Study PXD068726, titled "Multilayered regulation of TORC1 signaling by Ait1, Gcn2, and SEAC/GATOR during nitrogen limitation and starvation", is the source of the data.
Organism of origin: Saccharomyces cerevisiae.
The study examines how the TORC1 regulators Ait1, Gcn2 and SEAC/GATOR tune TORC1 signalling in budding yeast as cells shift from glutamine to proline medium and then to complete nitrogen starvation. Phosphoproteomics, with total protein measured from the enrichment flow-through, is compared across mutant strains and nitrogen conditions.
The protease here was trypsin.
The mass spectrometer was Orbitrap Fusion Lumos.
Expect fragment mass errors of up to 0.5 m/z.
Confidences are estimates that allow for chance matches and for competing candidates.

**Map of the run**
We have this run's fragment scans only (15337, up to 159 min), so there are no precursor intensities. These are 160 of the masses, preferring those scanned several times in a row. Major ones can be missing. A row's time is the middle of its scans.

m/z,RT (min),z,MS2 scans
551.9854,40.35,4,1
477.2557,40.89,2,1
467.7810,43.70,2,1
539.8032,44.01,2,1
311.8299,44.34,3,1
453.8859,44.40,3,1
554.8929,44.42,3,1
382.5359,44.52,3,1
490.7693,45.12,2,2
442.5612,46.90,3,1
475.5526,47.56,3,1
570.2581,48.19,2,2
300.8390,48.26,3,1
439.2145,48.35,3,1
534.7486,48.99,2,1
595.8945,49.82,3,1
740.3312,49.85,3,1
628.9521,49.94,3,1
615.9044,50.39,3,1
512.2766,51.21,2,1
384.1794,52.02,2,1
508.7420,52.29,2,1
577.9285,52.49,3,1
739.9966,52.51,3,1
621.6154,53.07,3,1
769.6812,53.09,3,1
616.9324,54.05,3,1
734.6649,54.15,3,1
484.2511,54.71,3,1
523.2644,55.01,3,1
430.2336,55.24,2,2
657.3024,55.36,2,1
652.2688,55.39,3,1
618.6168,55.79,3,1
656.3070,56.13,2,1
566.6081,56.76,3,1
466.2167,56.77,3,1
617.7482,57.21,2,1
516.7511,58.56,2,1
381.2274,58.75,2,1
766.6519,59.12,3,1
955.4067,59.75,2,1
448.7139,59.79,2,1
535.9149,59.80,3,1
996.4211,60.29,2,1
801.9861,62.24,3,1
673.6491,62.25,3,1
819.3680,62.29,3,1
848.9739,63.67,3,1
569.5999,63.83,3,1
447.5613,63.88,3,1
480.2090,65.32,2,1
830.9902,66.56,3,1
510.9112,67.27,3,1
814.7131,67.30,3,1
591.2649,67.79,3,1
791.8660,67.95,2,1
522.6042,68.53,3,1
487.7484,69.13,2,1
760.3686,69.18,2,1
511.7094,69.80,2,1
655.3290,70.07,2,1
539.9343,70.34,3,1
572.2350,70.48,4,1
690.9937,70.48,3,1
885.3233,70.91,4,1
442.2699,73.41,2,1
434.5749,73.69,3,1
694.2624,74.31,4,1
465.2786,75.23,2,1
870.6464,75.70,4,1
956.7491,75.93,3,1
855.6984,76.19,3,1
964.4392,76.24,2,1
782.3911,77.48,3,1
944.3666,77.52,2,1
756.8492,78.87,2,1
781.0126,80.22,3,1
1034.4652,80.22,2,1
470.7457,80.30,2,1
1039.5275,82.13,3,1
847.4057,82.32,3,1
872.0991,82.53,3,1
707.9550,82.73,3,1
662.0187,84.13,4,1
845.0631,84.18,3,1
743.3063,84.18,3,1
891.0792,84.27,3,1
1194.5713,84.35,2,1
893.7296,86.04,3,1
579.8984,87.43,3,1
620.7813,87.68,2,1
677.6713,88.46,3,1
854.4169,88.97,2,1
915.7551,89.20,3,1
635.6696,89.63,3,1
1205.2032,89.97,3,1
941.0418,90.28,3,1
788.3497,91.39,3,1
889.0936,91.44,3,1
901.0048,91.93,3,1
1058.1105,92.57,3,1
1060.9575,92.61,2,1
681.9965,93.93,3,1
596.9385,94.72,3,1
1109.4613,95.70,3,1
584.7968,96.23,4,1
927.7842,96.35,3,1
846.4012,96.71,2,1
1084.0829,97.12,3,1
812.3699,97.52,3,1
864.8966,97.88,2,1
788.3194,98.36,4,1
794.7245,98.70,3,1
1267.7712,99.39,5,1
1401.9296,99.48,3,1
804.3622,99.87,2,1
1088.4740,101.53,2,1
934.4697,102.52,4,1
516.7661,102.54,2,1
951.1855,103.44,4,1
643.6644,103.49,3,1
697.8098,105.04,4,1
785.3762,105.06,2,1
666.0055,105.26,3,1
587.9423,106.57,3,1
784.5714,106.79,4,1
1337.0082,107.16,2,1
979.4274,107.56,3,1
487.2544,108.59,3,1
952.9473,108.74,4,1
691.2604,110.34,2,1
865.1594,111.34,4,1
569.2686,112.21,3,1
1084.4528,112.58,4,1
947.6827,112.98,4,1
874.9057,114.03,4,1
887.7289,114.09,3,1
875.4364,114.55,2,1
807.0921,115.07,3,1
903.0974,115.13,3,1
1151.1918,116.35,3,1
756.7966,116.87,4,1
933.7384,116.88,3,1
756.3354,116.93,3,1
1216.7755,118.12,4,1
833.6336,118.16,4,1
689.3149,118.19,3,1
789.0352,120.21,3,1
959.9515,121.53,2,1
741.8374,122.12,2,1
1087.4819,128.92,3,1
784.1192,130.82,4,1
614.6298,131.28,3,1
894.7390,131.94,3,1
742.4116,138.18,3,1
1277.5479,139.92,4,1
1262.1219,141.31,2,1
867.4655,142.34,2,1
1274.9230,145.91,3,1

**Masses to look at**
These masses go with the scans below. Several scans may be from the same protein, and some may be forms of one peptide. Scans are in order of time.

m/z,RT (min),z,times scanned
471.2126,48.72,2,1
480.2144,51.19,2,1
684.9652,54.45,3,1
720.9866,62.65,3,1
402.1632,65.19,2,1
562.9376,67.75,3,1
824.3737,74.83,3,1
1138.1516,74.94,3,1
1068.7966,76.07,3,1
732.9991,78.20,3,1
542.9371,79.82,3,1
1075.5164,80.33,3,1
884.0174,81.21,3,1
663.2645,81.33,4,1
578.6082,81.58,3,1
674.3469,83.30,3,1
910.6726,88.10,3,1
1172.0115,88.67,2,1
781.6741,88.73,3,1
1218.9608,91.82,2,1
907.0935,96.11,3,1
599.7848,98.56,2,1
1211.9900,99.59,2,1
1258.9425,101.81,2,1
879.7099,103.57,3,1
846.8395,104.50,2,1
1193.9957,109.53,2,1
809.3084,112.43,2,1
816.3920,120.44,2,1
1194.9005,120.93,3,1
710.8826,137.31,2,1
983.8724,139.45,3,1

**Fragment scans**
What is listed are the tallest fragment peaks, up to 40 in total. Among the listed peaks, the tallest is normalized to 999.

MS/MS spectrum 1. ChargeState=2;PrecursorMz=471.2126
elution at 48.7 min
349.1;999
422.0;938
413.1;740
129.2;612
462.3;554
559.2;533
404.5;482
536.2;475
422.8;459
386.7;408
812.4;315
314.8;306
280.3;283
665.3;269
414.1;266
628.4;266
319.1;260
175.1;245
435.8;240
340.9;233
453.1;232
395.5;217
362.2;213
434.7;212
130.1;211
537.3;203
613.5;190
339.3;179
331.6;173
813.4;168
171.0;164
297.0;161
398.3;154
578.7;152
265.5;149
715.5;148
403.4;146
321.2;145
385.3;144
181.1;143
Best candidate: QSS(ph)PLSSR [90%] or QS(ph)SPLSSR [10%]
The doubt is over which residue is modified.
Fragment ions (first sequence): y1 175.1, y5^2 280.3, y6-H3PO4^2 314.8, y3 349.1, p-H3PO4^2 422.0, y5 559.2, y6-H3PO4 628.4, y7-H3PO4 715.5

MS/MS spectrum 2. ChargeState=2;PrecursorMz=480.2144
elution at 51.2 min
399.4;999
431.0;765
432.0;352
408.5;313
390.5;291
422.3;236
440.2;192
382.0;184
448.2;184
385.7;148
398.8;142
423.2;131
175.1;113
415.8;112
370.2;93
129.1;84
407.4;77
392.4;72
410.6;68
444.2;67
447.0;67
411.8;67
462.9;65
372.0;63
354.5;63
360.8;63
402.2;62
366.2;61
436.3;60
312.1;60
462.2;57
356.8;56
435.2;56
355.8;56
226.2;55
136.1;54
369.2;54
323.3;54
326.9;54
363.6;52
Best candidate: RGM(ox)SLGS(ph)R [80%] or RGM(ox)S(ph)LGSR [15%]
The doubt is over which residue is modified.
Fragment ions (first sequence): a1 129.1, y1 175.1, y3 399.4, p-H3PO4^2 431.0, b4 448.2

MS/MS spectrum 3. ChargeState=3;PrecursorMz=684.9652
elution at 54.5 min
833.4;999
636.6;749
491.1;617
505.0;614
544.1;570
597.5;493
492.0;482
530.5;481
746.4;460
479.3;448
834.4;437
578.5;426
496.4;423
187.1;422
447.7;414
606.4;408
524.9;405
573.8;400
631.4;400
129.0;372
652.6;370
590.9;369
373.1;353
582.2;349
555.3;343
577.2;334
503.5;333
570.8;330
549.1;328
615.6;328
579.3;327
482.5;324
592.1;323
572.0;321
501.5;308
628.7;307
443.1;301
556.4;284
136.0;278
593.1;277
Best candidate: SSQHSSGTAS(ph)PISDSPASNR [45%] or SSQHS(ph)SGTASPISDSPASNR [10%] or S(ph)SQHSSGTASPISDSPASNR [10%] or SSQHSS(ph)GTASPISDSPASNR [10%]
The doubt is over which residue is modified.
Fragment ions (first sequence): y5 544.1, y6 631.4, p-H3PO4^3 652.6, y7 746.4, y8 833.4, y8 iso1 834.4

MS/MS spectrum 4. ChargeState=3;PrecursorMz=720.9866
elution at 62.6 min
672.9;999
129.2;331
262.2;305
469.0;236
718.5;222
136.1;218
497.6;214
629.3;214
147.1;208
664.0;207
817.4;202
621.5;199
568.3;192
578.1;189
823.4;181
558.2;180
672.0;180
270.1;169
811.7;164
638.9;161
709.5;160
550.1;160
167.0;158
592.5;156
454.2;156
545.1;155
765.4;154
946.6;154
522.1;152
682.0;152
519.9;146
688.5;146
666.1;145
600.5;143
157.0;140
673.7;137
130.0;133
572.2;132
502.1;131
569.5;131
Best candidate: SDSKT(ph)PNSGTC(cam)EVTYIGHK [50%] or SDSKTPNS(ph)GTC(cam)EVTYIGHK [20%] or SDSKTPNSGT(ph)C(cam)EVTYIGHK [10%]
The doubt is over which residue is modified.
Fragment ions (first sequence): y1-H2O 129.2, imm. Y 136.1, y1 147.1, a3 262.2, y4 454.2, b12-H2O^2 664.0, b12^2 672.9, p-H3PO4^3 688.5, y6 718.5, y7 817.4, y15-H3PO4^2 823.4, y8 946.6

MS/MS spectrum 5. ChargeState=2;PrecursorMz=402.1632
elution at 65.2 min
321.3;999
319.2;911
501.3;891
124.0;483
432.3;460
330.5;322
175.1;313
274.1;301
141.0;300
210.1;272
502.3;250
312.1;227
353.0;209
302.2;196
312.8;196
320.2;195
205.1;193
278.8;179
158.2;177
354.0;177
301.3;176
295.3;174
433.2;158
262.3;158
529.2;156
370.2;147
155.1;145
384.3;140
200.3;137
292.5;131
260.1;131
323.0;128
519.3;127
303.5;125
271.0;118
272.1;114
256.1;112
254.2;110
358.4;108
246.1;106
Best candidate: GM(ox)S(ph)LGSR [99%]
Fragment ions: y1-NH3 158.2, y1 175.1, b2 205.1, y2 262.3, b3-H3PO4 274.1, y3-NH3 302.2, y3 319.2, y4 432.3, y4 iso1 433.2, y5-H3PO4 501.3, y5-H3PO4 iso1 502.3

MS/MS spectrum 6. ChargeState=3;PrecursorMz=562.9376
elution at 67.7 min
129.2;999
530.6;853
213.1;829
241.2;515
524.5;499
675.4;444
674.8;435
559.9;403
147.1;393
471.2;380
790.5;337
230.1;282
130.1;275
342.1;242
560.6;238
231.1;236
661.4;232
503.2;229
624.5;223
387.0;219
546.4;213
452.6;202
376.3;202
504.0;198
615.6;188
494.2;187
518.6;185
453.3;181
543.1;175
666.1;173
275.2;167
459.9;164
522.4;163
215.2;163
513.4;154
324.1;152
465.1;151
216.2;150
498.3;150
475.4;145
Best candidate: (ac)-S(ph)ETELSKEDAVTKK [90%] or (ac)-SETELS(ph)KEDAVTKK [5%]
The doubt is over which residue is modified.
Fragment ions (first sequence): y1-H2O 129.2, y1 147.1, b2-H3PO4 241.2, y2 275.2, b3-H3PO4 342.1, y3 376.3, y8^2 459.9, b4-H3PO4 471.2, y4 475.4, y9^2 503.2, b9-H3PO4^2 522.4, p-H3PO4^3 530.6, y5 546.4, y10^2 559.9, y11^2 624.5, y6 661.4, y12^2 674.8, y7 790.5

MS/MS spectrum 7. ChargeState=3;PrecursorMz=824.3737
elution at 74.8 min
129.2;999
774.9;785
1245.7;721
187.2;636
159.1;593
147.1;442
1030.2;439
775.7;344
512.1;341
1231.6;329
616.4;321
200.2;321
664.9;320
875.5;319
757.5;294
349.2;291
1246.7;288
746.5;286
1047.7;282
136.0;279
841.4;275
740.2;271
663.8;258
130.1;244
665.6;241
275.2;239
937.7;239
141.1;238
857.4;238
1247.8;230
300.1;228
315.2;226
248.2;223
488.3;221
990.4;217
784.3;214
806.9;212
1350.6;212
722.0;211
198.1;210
Best candidate: DAQGEESTINT(ph)PTGDESGEVVKK [95%]
Fragment ions: y1-H2O 129.2, y1 147.1, a2 159.1, b2 187.2, y2 275.2, b3 315.2, b13-H3PO4^2 663.8, y13-H3PO4^2 664.9, y14-H3PO4^2 722.0, y7 746.5, y8 875.5, y9 990.4, y20-H3PO4^2 1030.2, y10 1047.7, y12 1245.7, y12 iso1 1246.7

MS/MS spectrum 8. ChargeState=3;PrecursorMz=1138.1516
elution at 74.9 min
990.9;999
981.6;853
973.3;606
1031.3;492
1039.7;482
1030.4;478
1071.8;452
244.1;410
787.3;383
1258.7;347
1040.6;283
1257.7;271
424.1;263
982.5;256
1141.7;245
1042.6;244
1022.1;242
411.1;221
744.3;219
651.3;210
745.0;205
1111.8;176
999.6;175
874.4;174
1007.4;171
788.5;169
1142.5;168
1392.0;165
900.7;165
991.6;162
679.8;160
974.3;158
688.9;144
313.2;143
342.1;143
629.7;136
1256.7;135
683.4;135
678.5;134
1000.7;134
Best candidate: KQQHRPVPATSAGEPTDETEPES(ph)DTEVET(ph)S [10%] or KQQHRPVPATSAGEPTDETEPES(ph)DT(ph)EVETS [10%] or KQQHRPVPATSAGEPTDET(ph)EPES(ph)DTEVETS [10%] or KQQHRPVPATSAGEPTDET(ph)EPESDTEVET(ph)S [10%]
The doubt is over which residue is modified.
Fragment ions (first sequence): b12^2 651.3, b5 678.5, b13^2 679.8, b14^2 744.3, y6 745.0, b7 874.4, b17^2 900.7, b9 1042.6

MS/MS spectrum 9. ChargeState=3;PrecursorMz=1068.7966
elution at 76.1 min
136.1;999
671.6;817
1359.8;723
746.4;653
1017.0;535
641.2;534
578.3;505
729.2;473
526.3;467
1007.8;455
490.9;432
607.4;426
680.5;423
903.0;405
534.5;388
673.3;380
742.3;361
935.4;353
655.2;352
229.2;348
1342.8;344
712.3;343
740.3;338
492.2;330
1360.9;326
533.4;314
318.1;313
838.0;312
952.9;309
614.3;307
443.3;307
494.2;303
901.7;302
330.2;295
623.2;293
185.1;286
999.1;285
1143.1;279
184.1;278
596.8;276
Best candidate: QQHRPVPATSAGEPTDETEPESDT(ph)EVETS [20%] or QQHRPVPATSAGEPTDETEPES(ph)DTEVETS [20%] or QQHRPVPATSAGEPTDET(ph)EPESDTEVETS [10%] or QQHRPVPATSAGEPTDETEPESDTEVET(ph)S [5%]
The doubt is over which residue is modified.
Fragment ions (first sequence): a2 229.2, b13^2 680.5, b14^2 729.2, b6 746.4, b17^2 901.7, b19^2 1017.0, b13 1359.8, b13 iso1 1360.9

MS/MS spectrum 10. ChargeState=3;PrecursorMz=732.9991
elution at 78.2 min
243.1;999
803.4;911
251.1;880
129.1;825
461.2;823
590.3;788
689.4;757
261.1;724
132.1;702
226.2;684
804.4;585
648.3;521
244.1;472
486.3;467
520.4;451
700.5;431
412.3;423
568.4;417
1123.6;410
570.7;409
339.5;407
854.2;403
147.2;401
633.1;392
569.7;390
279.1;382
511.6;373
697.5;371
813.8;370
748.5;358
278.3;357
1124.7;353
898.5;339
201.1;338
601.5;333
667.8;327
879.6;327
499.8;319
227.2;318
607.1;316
Best candidate: NQC(cam)DS(ph)PKENQINVESLNK [90%]
Fragment ions: y1-H2O 129.1, y1 147.2, b2 243.1, y2 261.1, y4 461.2, b8^2 520.4, y5 590.3, y6 689.4, p-H3PO4^3 700.5, y7 803.4

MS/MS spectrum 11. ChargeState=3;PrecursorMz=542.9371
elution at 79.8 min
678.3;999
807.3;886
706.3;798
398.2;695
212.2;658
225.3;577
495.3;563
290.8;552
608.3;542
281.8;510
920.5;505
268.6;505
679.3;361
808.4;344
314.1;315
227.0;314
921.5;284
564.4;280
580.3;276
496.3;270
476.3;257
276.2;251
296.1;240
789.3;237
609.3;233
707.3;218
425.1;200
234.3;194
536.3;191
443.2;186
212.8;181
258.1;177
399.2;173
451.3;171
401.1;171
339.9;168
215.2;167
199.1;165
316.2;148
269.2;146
Best candidate: RATS(ph)PLLESDSIEK isolated at M+1 [70%] or RAT(ph)SPLLESDSIEK isolated at M+1 [25%]
The doubt is over which residue is modified.
Fragment ions (first sequence): y2-H2O 258.1, y2 276.2, y5^2 296.1, y6^2 339.9, b4-H3PO4 398.2, b4-H3PO4 iso1 399.2, y4 476.3, b5-H3PO4 495.3, b6-H3PO4 608.3, b6-H3PO4 iso1 609.3, y6 678.3, y6 iso1 679.3, b6 706.3, b6 iso1 707.3, y7 807.3, y7 iso1 808.4, y8 920.5, y8 iso1 921.5

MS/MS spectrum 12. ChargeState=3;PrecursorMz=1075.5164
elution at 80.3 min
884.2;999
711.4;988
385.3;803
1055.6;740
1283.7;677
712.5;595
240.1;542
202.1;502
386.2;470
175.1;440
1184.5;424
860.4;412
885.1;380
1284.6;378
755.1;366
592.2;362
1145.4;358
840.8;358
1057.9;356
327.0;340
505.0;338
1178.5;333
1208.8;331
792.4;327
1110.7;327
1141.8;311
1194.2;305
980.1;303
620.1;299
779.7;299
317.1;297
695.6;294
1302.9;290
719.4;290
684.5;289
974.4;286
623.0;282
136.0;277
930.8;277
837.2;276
Best candidate: TSNSDGSSTS(ph)PVEKPITGDVETNEPTKPIR isolated at M+1 [80%]
Fragment ions: y1 175.1, y3 385.3, b5 505.0, y6 711.4, y6 iso1 712.5, b8-NH3 or y13-H2O^2 719.4, b9 837.2, y7 840.8, y16^2 884.2, y9 1055.6, y20^2 1110.7, y10 1184.5, y21^2 1194.2, y11 1283.7, y11 iso1 1284.6

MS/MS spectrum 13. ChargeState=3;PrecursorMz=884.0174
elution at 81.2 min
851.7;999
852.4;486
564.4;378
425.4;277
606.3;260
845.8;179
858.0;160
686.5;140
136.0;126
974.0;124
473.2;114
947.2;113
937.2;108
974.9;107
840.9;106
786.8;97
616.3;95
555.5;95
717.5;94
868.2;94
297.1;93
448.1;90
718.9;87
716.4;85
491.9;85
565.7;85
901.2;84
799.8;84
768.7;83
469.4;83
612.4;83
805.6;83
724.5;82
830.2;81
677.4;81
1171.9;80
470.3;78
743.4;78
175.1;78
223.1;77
Best candidate: GRGYGDFDS(ph)EDEDYDYGRSPNR [90%]
Fragment ions: imm. Y 136.0, y1 175.1, y7^2 425.4, b9-H3PO4^2 469.4, y4 473.2, y9^2 564.4, b6 606.3, y5-NH3 612.4, y11-H2O^2 677.4, y11^2 or y6 686.5, p-H3PO4^3 851.7, b15-H3PO4^2 852.4, b8 868.2, b15^2 901.2, b16-H2O^2 or y16-H3PO4^2 974.0

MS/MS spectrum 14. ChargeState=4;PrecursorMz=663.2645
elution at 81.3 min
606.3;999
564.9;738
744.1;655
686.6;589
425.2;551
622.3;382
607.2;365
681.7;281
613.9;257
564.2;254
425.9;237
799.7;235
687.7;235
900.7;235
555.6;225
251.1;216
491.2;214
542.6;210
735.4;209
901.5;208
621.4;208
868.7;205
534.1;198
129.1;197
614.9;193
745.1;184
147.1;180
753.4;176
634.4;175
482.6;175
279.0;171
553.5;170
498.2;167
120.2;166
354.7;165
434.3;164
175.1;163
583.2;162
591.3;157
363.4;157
The same neutral mass as scan 13, at another charge and at about the same time. The peaks in common include scan 13's b6, y1 and y7^2.
Best candidate: GRGYGDFDS(ph)EDEDYDYGRSPNR [99%]
Fragment ions: imm. F 120.2, y1 175.1, y7^2 425.2, b4 434.3, b5 491.2, b10-H3PO4^2 534.1, b11-H3PO4^2 591.3, b6 606.3, b6 iso1 607.2, y6 or y11^2 686.6, y12^2 744.1, b7 753.4

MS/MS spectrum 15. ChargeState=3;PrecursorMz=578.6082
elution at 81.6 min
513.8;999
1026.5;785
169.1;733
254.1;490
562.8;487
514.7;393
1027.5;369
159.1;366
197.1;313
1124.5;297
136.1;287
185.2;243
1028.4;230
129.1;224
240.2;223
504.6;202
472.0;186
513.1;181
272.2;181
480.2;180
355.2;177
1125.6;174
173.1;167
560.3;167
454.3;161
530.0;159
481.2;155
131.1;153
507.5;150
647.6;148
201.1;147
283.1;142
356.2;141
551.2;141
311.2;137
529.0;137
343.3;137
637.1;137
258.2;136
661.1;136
Best candidate: ASIAAPVPC(cam)SDLHS(ph)TK [40%] or ASIAAPVPC(cam)S(ph)DLHSTK [30%] or ASIAAPVPC(cam)SDLHST(ph)K [25%]
The doubt is over which residue is modified.
Fragment ions (first sequence): y1-H2O 129.1, a2 131.1, b2 159.1, b3-H2O 254.1, b3 272.2, b4 343.3, y4-H3PO4 454.3, y9-H3PO4^2 or y8^2 513.8, y9^2 562.8, y12-H3PO4^2 647.6, y11^2 661.1, y9-H3PO4 1026.5, y9 1124.5, y9 iso1 1125.6

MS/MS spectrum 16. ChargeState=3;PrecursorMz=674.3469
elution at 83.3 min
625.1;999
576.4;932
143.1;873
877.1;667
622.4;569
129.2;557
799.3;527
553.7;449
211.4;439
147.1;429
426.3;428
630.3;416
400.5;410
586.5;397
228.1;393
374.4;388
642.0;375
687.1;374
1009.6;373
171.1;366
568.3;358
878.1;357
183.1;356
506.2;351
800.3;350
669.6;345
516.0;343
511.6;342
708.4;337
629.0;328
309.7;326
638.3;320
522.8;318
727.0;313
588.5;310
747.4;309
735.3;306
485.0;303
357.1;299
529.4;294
Best candidate: AVDANLREGSIKT(ph)PDLGGK [50%] or AVDANLREGS(ph)IKTPDLGGK [40%]
The doubt is over which residue is modified.
Fragment ions (first sequence): y1-H2O 129.2, a2 143.1, y1 147.1, b2 171.1, b4 357.1, y4 374.4, y6 586.5, p-H3PO4^3 642.0

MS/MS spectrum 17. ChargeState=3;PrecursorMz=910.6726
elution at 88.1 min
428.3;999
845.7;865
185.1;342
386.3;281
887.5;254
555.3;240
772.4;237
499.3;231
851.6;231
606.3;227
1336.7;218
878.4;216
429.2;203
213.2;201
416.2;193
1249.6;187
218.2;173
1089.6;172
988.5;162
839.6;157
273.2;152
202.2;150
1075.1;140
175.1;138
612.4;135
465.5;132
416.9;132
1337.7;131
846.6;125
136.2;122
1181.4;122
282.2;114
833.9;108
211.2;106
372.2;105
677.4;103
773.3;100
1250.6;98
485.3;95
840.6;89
Against scan 13, the neutral mass is about 79.97 Da heavier. Recurring here: that scan's b6 and y1. Moved by the same mass, divided by the ion's charge: that scan's y7^2 to 465.5.
Best candidate: GRGYGDFDS(ph)EDEDYDYGRS(ph)PNR [90%]
Fragment ions: imm. Y 136.2, y1 175.1, y3 386.3, b4-H2O or y7-H3PO4^2 416.2, y7^2 465.5, y9-H3PO4^2 555.3, b6 606.3, y11-H3PO4^2 677.4, p-H3PO4^3 878.4, b18^2 1089.6, b11-H3PO4 or y19-H3PO4^2 1181.4

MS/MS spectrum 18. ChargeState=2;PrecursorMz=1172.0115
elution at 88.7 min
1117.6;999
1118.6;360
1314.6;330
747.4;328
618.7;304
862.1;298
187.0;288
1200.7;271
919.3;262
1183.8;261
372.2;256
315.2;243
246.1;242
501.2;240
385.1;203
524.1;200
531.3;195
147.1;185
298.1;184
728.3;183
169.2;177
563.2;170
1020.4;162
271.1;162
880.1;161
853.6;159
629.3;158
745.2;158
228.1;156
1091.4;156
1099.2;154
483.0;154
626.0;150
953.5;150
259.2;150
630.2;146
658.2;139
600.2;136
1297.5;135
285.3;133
Relative to scan 7, the neutral mass is about 128.09 Da lighter. The peaks in common include that scan's b2, b3 and y1. Moved by the same mass: scan 7's y8 to 747.4 (y7 here), y9 to 862.1 (y8 here), y10 to 919.3 (y9 here), y12 to 1117.6 (y11 here).
Best candidate: DAQGEESTINT(ph)PTGDESGEVVK [75%] or DAQGEES(ph)TINTPTGDESGEVVK [10%] or DAQGEEST(ph)INTPTGDESGEVVK [10%]
The doubt is over which residue is modified.
Fragment ions (first sequence): y1 147.1, b2-H2O 169.2, b2 187.0, y2-H2O 228.1, y2 246.1, b3-NH3 298.1, b3 315.2, b4 372.2, b5-H2O 483.0, b5 501.2, y5 531.3, y6-H2O 600.2, y7 747.4, y8 862.1, y9 919.3, y10 1020.4, y11 1117.6, y11 iso1 1118.6, y12-H3PO4 1200.7, y13-H3PO4 1314.6

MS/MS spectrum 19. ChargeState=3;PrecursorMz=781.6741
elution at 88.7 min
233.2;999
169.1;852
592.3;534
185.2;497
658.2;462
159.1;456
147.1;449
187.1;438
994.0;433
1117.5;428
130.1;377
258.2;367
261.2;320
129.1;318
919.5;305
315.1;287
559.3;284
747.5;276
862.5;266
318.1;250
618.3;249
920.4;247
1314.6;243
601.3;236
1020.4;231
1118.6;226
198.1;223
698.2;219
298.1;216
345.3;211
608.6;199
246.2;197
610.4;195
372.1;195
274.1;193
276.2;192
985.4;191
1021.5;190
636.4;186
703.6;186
Relative to scan 7, this peptide measures about 128.10 Da lighter. The peaks in common include that scan's b2, b3 and y1. Shifted by that mass: that scan's y7 to 618.3 (y6 here), y8 to 747.5 (y7 here), y9 to 862.5 (y8 here), y10 to 919.5 (y9 here), y12 to 1117.5 (y11 here).
Best candidate: DAQGEESTINT(ph)PTGDESGEVVK [55%] or DAQGEES(ph)TINTPTGDESGEVVK [25%] or DAQGEEST(ph)INTPTGDESGEVVK [15%]
The doubt is over which residue is modified.
Fragment ions (first sequence): y1-H2O 129.1, y1-NH3 130.1, y1 147.1, a2 159.1, b2-H2O 169.1, b2 187.1, y2 246.2, b3-NH3 298.1, b3 315.1, y3 345.3, b4 372.1, y11^2 559.3, y6 618.3, y7 747.5, y8 862.5, y9 919.5, y10 1020.4, y10 iso1 1021.5, y11 1117.5, y11 iso1 1118.6, y13-H3PO4 1314.6

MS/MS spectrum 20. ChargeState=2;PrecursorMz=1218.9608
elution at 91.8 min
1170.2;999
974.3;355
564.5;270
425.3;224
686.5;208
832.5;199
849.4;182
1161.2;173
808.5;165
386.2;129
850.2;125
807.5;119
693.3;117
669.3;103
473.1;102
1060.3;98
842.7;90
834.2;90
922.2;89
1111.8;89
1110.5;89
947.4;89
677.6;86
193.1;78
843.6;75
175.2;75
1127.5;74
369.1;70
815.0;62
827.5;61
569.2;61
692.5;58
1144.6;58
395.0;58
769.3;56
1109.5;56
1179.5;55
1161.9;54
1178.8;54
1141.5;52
Best candidate: GYGDFDS(ph)EDEDYDYGRSPNR [98%]
Fragment ions: y1 175.2, a2 193.1, y3-NH3 369.1, y3 386.2, y4 473.1, y6-NH3 669.3, y6 or y11^2 686.5, y13^2 808.5, y7-NH3 832.5, y14-H3PO4^2 842.7, y7 849.4, y7 iso1 850.2, y8-NH3 947.4, y9-H2O 1109.5, y9-NH3 1110.5, y9 1127.5, y19-H3PO4^2 1141.5, p-H3PO4^2 1170.2

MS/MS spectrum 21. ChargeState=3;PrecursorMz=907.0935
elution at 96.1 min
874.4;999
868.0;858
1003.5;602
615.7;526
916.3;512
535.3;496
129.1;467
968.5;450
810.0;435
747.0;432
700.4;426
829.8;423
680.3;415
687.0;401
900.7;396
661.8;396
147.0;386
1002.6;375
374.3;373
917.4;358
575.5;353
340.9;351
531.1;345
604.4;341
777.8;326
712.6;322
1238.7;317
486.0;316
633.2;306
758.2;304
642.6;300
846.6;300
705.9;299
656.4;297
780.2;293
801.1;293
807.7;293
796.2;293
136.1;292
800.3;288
Best candidate: LRRDSFSQENS(ph)DSLSPEDSILSR isolated at M+1 [30%] or LRRDSFSQENSDS(ph)LSPEDSILSR isolated at M+1 [15%] or LRRDSFSQENSDSLS(ph)PEDSILSR isolated at M+1 [15%] or LRRDS(ph)FSQENSDSLSPEDSILSR isolated at M+1 [10%]
The doubt is over which residue is modified.
Fragment ions (first sequence): b2^2 136.1, b13^3 535.3, y5 575.5, b12^2 758.2, y14^2 800.3, p-H3PO4^3 874.4, y8 916.3, y8 iso1 917.4, y9 1003.5

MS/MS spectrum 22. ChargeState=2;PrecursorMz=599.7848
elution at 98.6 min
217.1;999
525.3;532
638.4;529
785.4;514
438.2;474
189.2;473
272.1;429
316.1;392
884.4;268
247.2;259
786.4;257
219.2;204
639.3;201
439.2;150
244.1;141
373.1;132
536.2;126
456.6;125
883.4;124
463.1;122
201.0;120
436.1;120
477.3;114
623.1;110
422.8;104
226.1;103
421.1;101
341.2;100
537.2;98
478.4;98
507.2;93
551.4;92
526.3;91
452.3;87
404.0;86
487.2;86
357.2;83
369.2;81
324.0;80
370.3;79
Best candidate: SEVFLSPS(ph)PR [75%] or SEVFLS(ph)PSPR [25%]
The doubt is over which residue is modified.
Fragment ions (first sequence): a2 189.2, b2 217.1, y2 272.1, b3 316.1, y3-H3PO4 341.2, y4-H3PO4 438.2, y3 439.2, b4 463.1, y9-H3PO4^2 507.2, y5-H3PO4 525.3, y5-H3PO4 iso1 526.3, y4 536.2, y5 623.1, y6-H3PO4 638.4, y6-H3PO4 iso1 639.3, y7-H3PO4 785.4, y7-H3PO4 iso1 786.4, y7 883.4, y8-H3PO4 884.4

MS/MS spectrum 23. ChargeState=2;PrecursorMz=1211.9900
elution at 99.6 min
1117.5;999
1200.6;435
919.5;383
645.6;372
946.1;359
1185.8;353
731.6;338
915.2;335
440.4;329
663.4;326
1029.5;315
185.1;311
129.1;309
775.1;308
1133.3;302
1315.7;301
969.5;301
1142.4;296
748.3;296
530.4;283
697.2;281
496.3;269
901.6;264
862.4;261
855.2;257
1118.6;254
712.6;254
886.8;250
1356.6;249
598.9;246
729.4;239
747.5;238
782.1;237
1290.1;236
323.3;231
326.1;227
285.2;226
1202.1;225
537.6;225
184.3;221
Best candidate: DAQGEES(ph)TINT(ph)PTGDESGEVVK [45%] or DAQGEEST(ph)INT(ph)PTGDESGEVVK [35%] or DAQGEES(ph)T(ph)INTPTGDESGEVVK [10%]
The doubt is over which residue is modified.
Fragment ions (first sequence): y1-H2O 129.1, y7-H2O 729.4, y7 747.5, y8 862.4, y9-H2O 901.6, y9 919.5, y11 1117.5, y11 iso1 1118.6, y12-H3PO4 1200.6

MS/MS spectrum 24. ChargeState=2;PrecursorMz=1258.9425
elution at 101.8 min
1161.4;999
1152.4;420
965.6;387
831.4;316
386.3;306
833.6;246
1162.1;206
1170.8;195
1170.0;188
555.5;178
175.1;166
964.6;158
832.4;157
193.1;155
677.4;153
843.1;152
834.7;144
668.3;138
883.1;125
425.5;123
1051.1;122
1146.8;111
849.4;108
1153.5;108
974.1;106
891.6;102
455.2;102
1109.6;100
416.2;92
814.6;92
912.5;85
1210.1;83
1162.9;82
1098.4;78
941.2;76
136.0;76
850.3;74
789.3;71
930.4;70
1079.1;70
Best candidate: GY(ph)GDFDSEDEDYDYGRS(ph)PNR [70%] or GYGDFDS(ph)EDEDYDYGRS(ph)PNR [20%]
The doubt is over which residue is modified.
Fragment ions (first sequence): imm. Y 136.0, y1 175.1, y3 386.3, y4-H3PO4 or b4-H2O 455.2, y6-H3PO4 668.3, y11-H3PO4^2 677.4, y7-H3PO4 831.4, y7-H3PO4 iso1 832.4, y14-H3PO4^2 843.1, y7-NH3 912.5, y16-H3PO4^2 or b16-H2O^2 974.1, y9-H3PO4 1109.6, p-H3PO4^2 1210.1

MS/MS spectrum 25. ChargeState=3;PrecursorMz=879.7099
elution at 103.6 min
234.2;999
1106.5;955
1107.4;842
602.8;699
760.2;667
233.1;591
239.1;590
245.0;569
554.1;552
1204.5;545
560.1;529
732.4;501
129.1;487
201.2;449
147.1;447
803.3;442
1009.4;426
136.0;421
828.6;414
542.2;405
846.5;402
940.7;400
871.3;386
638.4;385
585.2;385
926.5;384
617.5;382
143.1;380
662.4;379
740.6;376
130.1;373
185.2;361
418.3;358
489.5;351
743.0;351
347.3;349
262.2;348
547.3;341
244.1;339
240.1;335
Best candidate: VASMNSASLQDEAEPYDS(ph)DEAISK [85%]
Fragment ions: y1-H2O 129.1, imm. Y 136.0, a2 143.1, y1 147.1, y2 234.2, y3 347.3, y4 418.3, y5 547.3, b12^2 617.5, y6 662.4, y9-H3PO4 1009.4, y10-H3PO4 1106.5, y10 1204.5

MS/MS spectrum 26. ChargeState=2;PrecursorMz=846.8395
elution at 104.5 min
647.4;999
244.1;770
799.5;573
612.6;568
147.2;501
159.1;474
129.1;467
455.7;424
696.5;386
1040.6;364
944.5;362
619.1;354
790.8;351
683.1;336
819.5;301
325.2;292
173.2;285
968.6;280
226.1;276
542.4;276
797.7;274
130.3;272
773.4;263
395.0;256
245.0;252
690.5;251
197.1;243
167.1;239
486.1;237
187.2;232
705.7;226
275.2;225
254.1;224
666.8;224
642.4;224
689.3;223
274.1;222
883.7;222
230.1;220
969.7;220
Best candidate: FGS(ph)PSASDIES(ph)PNPK [55%] or FGS(ph)PSAS(ph)DIESPNPK [20%] or FGSPS(ph)ASDIES(ph)PNPK [10%] or FGS(ph)PS(ph)ASDIESPNPK [10%]
The doubt is over which residue is modified.
Fragment ions (first sequence): y1-H2O 129.1, y1 147.2, b2-H2O 187.2, y2-H2O 226.1, y2 244.1, b3-H3PO4 274.1, y12-H3PO4^2 or y11^2 612.6, y14^2 773.4, y9-H3PO4 968.6, y9-H3PO4 iso1 969.7

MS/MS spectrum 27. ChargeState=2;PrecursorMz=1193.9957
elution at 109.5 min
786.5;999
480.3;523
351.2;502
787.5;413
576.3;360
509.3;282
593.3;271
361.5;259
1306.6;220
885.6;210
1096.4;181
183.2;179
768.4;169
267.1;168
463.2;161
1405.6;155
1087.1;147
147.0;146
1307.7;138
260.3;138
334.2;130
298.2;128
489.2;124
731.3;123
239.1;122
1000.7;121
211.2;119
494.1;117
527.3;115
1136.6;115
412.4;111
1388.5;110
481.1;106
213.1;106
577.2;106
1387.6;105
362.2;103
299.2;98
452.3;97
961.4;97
Best candidate: VNHELS(ph)S(ph)DDDDDVPLSQTLK [99%]
Fragment ions: y1 147.0, y2 260.3, b3-NH3 334.2, b3 351.2, y3 361.5, a4 452.3, b4-NH3 463.2, b4 480.3, b4 iso1 481.1, y4 489.2, y5 576.3, y5 iso1 577.2, b5 593.3, y13^2 731.3, y7-H2O 768.4, y7 786.5, y7 iso1 787.5, y8 885.6, y9 1000.7, b11 1387.6, b11 iso1 1388.5

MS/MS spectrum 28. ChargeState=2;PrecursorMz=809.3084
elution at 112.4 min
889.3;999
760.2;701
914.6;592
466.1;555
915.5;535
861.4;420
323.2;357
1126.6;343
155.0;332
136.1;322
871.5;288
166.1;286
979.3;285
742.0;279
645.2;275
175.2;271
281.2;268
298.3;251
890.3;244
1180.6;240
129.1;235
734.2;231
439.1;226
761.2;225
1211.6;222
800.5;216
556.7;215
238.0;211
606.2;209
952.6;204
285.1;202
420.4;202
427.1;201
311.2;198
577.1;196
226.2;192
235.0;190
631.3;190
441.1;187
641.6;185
Best candidate: EREDDDEPAS(ph)LDF [99%]
Fragment ions: y1 166.1, y2 281.2, y6-H3PO4 631.3, b5 645.2, p-H2O^2 800.5, b7 889.3, b7 iso1 890.3

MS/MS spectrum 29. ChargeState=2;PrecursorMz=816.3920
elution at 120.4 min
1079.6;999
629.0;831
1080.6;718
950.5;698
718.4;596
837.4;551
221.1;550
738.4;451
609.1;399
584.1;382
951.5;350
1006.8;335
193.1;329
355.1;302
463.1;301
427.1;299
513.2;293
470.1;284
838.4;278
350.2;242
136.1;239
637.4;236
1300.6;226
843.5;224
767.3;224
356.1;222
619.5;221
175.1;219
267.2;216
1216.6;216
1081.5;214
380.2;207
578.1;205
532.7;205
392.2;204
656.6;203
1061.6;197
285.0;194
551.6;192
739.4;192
Best candidate: AYT(ph)HEIVTLWYR [90%] or AY(ph)THEIVTLWYR [10%]
The doubt is over which residue is modified.
Fragment ions (first sequence): imm. Y 136.1, y1 175.1, y9^2 609.1, y4 637.4, y5 738.4, y5 iso1 739.4, y6 837.4, y6 iso1 838.4, y7 950.5, y7 iso1 951.5, y8-H2O 1061.6, y8 1079.6, y8 iso1 1080.6, y9 1216.6

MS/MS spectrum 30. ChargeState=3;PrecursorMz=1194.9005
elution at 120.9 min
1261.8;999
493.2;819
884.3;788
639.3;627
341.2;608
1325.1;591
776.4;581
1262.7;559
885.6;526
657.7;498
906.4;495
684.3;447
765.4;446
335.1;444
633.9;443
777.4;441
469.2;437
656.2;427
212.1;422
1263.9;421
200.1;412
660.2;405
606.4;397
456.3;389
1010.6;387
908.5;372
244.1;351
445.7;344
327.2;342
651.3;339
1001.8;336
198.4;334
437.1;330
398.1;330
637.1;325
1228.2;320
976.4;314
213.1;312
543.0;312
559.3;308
Best candidate: AVGGIVAHAPSWDPNESDLVGGTNEGS(ph)PLDNAQVK isolated at M+1 [85%]
Fragment ions: a3 200.1, b5 398.1, b10^2 437.1, y5 559.3, b9 776.4, y8 884.3, y10-H3PO4 1010.6

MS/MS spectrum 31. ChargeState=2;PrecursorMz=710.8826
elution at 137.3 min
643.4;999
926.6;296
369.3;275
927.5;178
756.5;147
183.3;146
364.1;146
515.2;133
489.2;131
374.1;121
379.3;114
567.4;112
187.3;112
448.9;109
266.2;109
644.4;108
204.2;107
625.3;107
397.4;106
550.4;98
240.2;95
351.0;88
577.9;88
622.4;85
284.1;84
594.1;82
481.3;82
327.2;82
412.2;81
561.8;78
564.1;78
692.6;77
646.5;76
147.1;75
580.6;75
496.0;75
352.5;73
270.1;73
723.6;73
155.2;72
Best candidate: S(ph)LTIGLIPGDGIGK [80%] or SLT(ph)IGLIPGDGIGK [20%]
The doubt is over which residue is modified.
Fragment ions (first sequence): y1 147.1, y2 204.2, b3-H3PO4 284.1, b3-H2O 364.1, y4 374.1, b4-H3PO4 397.4, y5 489.2, y12-H2O^2 561.8, b6-H3PO4 567.4, y7 643.4, y7 iso1 644.4, y8 756.5, y10 926.6, y10 iso1 927.5

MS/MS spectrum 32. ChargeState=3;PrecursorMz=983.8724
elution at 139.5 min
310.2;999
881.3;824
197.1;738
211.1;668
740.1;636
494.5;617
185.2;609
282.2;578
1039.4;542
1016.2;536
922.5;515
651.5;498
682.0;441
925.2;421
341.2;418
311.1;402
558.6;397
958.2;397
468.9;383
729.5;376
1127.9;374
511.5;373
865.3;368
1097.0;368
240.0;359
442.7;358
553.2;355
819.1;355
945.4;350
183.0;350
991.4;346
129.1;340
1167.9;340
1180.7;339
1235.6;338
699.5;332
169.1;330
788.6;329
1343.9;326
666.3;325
Best candidate: no confident match

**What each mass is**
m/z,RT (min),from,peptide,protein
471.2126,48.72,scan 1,QSS(ph)PLSSR (site uncertain),TSC11
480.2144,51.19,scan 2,RGM(ox)SLGS(ph)R (site uncertain),YSC84
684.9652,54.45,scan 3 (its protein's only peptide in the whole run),SSQHSSGTAS(ph)PISDSPASNR (only a guess),"NNK1, if the peptide is right (rests on one peptide)"
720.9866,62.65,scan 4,SDSKT(ph)PNSGTC(cam)EVTYIGHK (site uncertain),TUP1
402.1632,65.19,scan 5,GM(ox)S(ph)LGSR,YSC84
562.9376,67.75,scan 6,(ac)-S(ph)ETELSKEDAVTKK (site uncertain),NOP13
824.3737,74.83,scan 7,DAQGEESTINT(ph)PTGDESGEVVKK,NOP13
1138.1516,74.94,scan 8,KQQHRPVPATSAGEPTDETEPES(ph)DTEVET(ph)S (only a guess),"WHI5, if the peptide is right"
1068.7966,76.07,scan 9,QQHRPVPATSAGEPTDETEPESDT(ph)EVETS (only a guess),"WHI5, if the peptide is right"
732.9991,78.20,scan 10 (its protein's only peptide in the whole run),NQC(cam)DS(ph)PKENQINVESLNK,SEC5 (rests on one peptide)
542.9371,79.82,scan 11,RATS(ph)PLLESDSIEK isolated at M+1 (site uncertain),PUP2
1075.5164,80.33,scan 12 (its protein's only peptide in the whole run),TSNSDGSSTS(ph)PVEKPITGDVETNEPTKPIR isolated at M+1 (uncertain),"ARG80, if the peptide is right (rests on one peptide)"
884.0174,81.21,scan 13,GRGYGDFDS(ph)EDEDYDYGRSPNR,YSC84
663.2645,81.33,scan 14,GRGYGDFDS(ph)EDEDYDYGRSPNR,YSC84
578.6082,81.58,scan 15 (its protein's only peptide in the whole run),ASIAAPVPC(cam)SDLHS(ph)TK (site uncertain),ESBP6 (rests on one peptide)
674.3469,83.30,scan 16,AVDANLREGSIKT(ph)PDLGGK (site uncertain),LYS12
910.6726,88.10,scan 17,GRGYGDFDS(ph)EDEDYDYGRS(ph)PNR,YSC84
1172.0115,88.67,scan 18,DAQGEESTINT(ph)PTGDESGEVVK (site uncertain),NOP13
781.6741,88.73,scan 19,DAQGEESTINT(ph)PTGDESGEVVK (site uncertain),NOP13
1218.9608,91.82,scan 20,GYGDFDS(ph)EDEDYDYGRSPNR,YSC84
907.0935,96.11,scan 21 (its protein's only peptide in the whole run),LRRDSFSQENS(ph)DSLSPEDSILSR isolated at M+1 (only a guess),"NNK1, if the peptide is right (rests on one peptide)"
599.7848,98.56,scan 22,SEVFLSPS(ph)PR (site uncertain),WHI5
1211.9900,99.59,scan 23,DAQGEES(ph)TINT(ph)PTGDESGEVVK (site uncertain),NOP13
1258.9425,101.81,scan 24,GY(ph)GDFDSEDEDYDYGRS(ph)PNR (site uncertain),YSC84
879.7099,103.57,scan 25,VASMNSASLQDEAEPYDS(ph)DEAISK,TOP1
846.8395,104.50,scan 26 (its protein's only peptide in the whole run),FGS(ph)PSASDIES(ph)PNPK (site uncertain),RAV1 (rests on one peptide)
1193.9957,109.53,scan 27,VNHELS(ph)S(ph)DDDDDVPLSQTLK,TOP1
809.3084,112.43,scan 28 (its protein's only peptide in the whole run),EREDDDEPAS(ph)LDF,PRI1 (rests on one peptide)
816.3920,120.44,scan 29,AYT(ph)HEIVTLWYR (site uncertain),CDC28
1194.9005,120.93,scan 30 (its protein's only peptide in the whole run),AVGGIVAHAPSWDPNESDLVGGTNEGS(ph)PLDNAQVK isolated at M+1,MOT1 (rests on one peptide)
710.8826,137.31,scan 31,S(ph)LTIGLIPGDGIGK (site uncertain),LYS12
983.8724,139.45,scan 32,unknown,-

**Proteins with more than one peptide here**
- Scans 2, 5, 13, 14, 17, 20 and 24: 4 peptides of Protein YSC84 (YSC84, P32793). These scans cover residues 271-278 and 293-314 of its 468 residues.
- Scans 6, 7, 18, 19 and 23: 3 peptides of Nucleolar protein 13 (NOP13, P53883). These scans cover residues 2-15 and 95-117 of its 403 residues.
- Scans 16 and 31: 2 peptides of Homoisocitrate dehydrogenase, mitochondrial (LYS12, P40495). These scans cover residues 23-36 and 339-357 of its 371 residues.
- Scans 25 and 27: 2 peptides of DNA topoisomerase 1 (TOP1, P04786). These scans cover residues 9-28 and 32-55 of its 769 residues.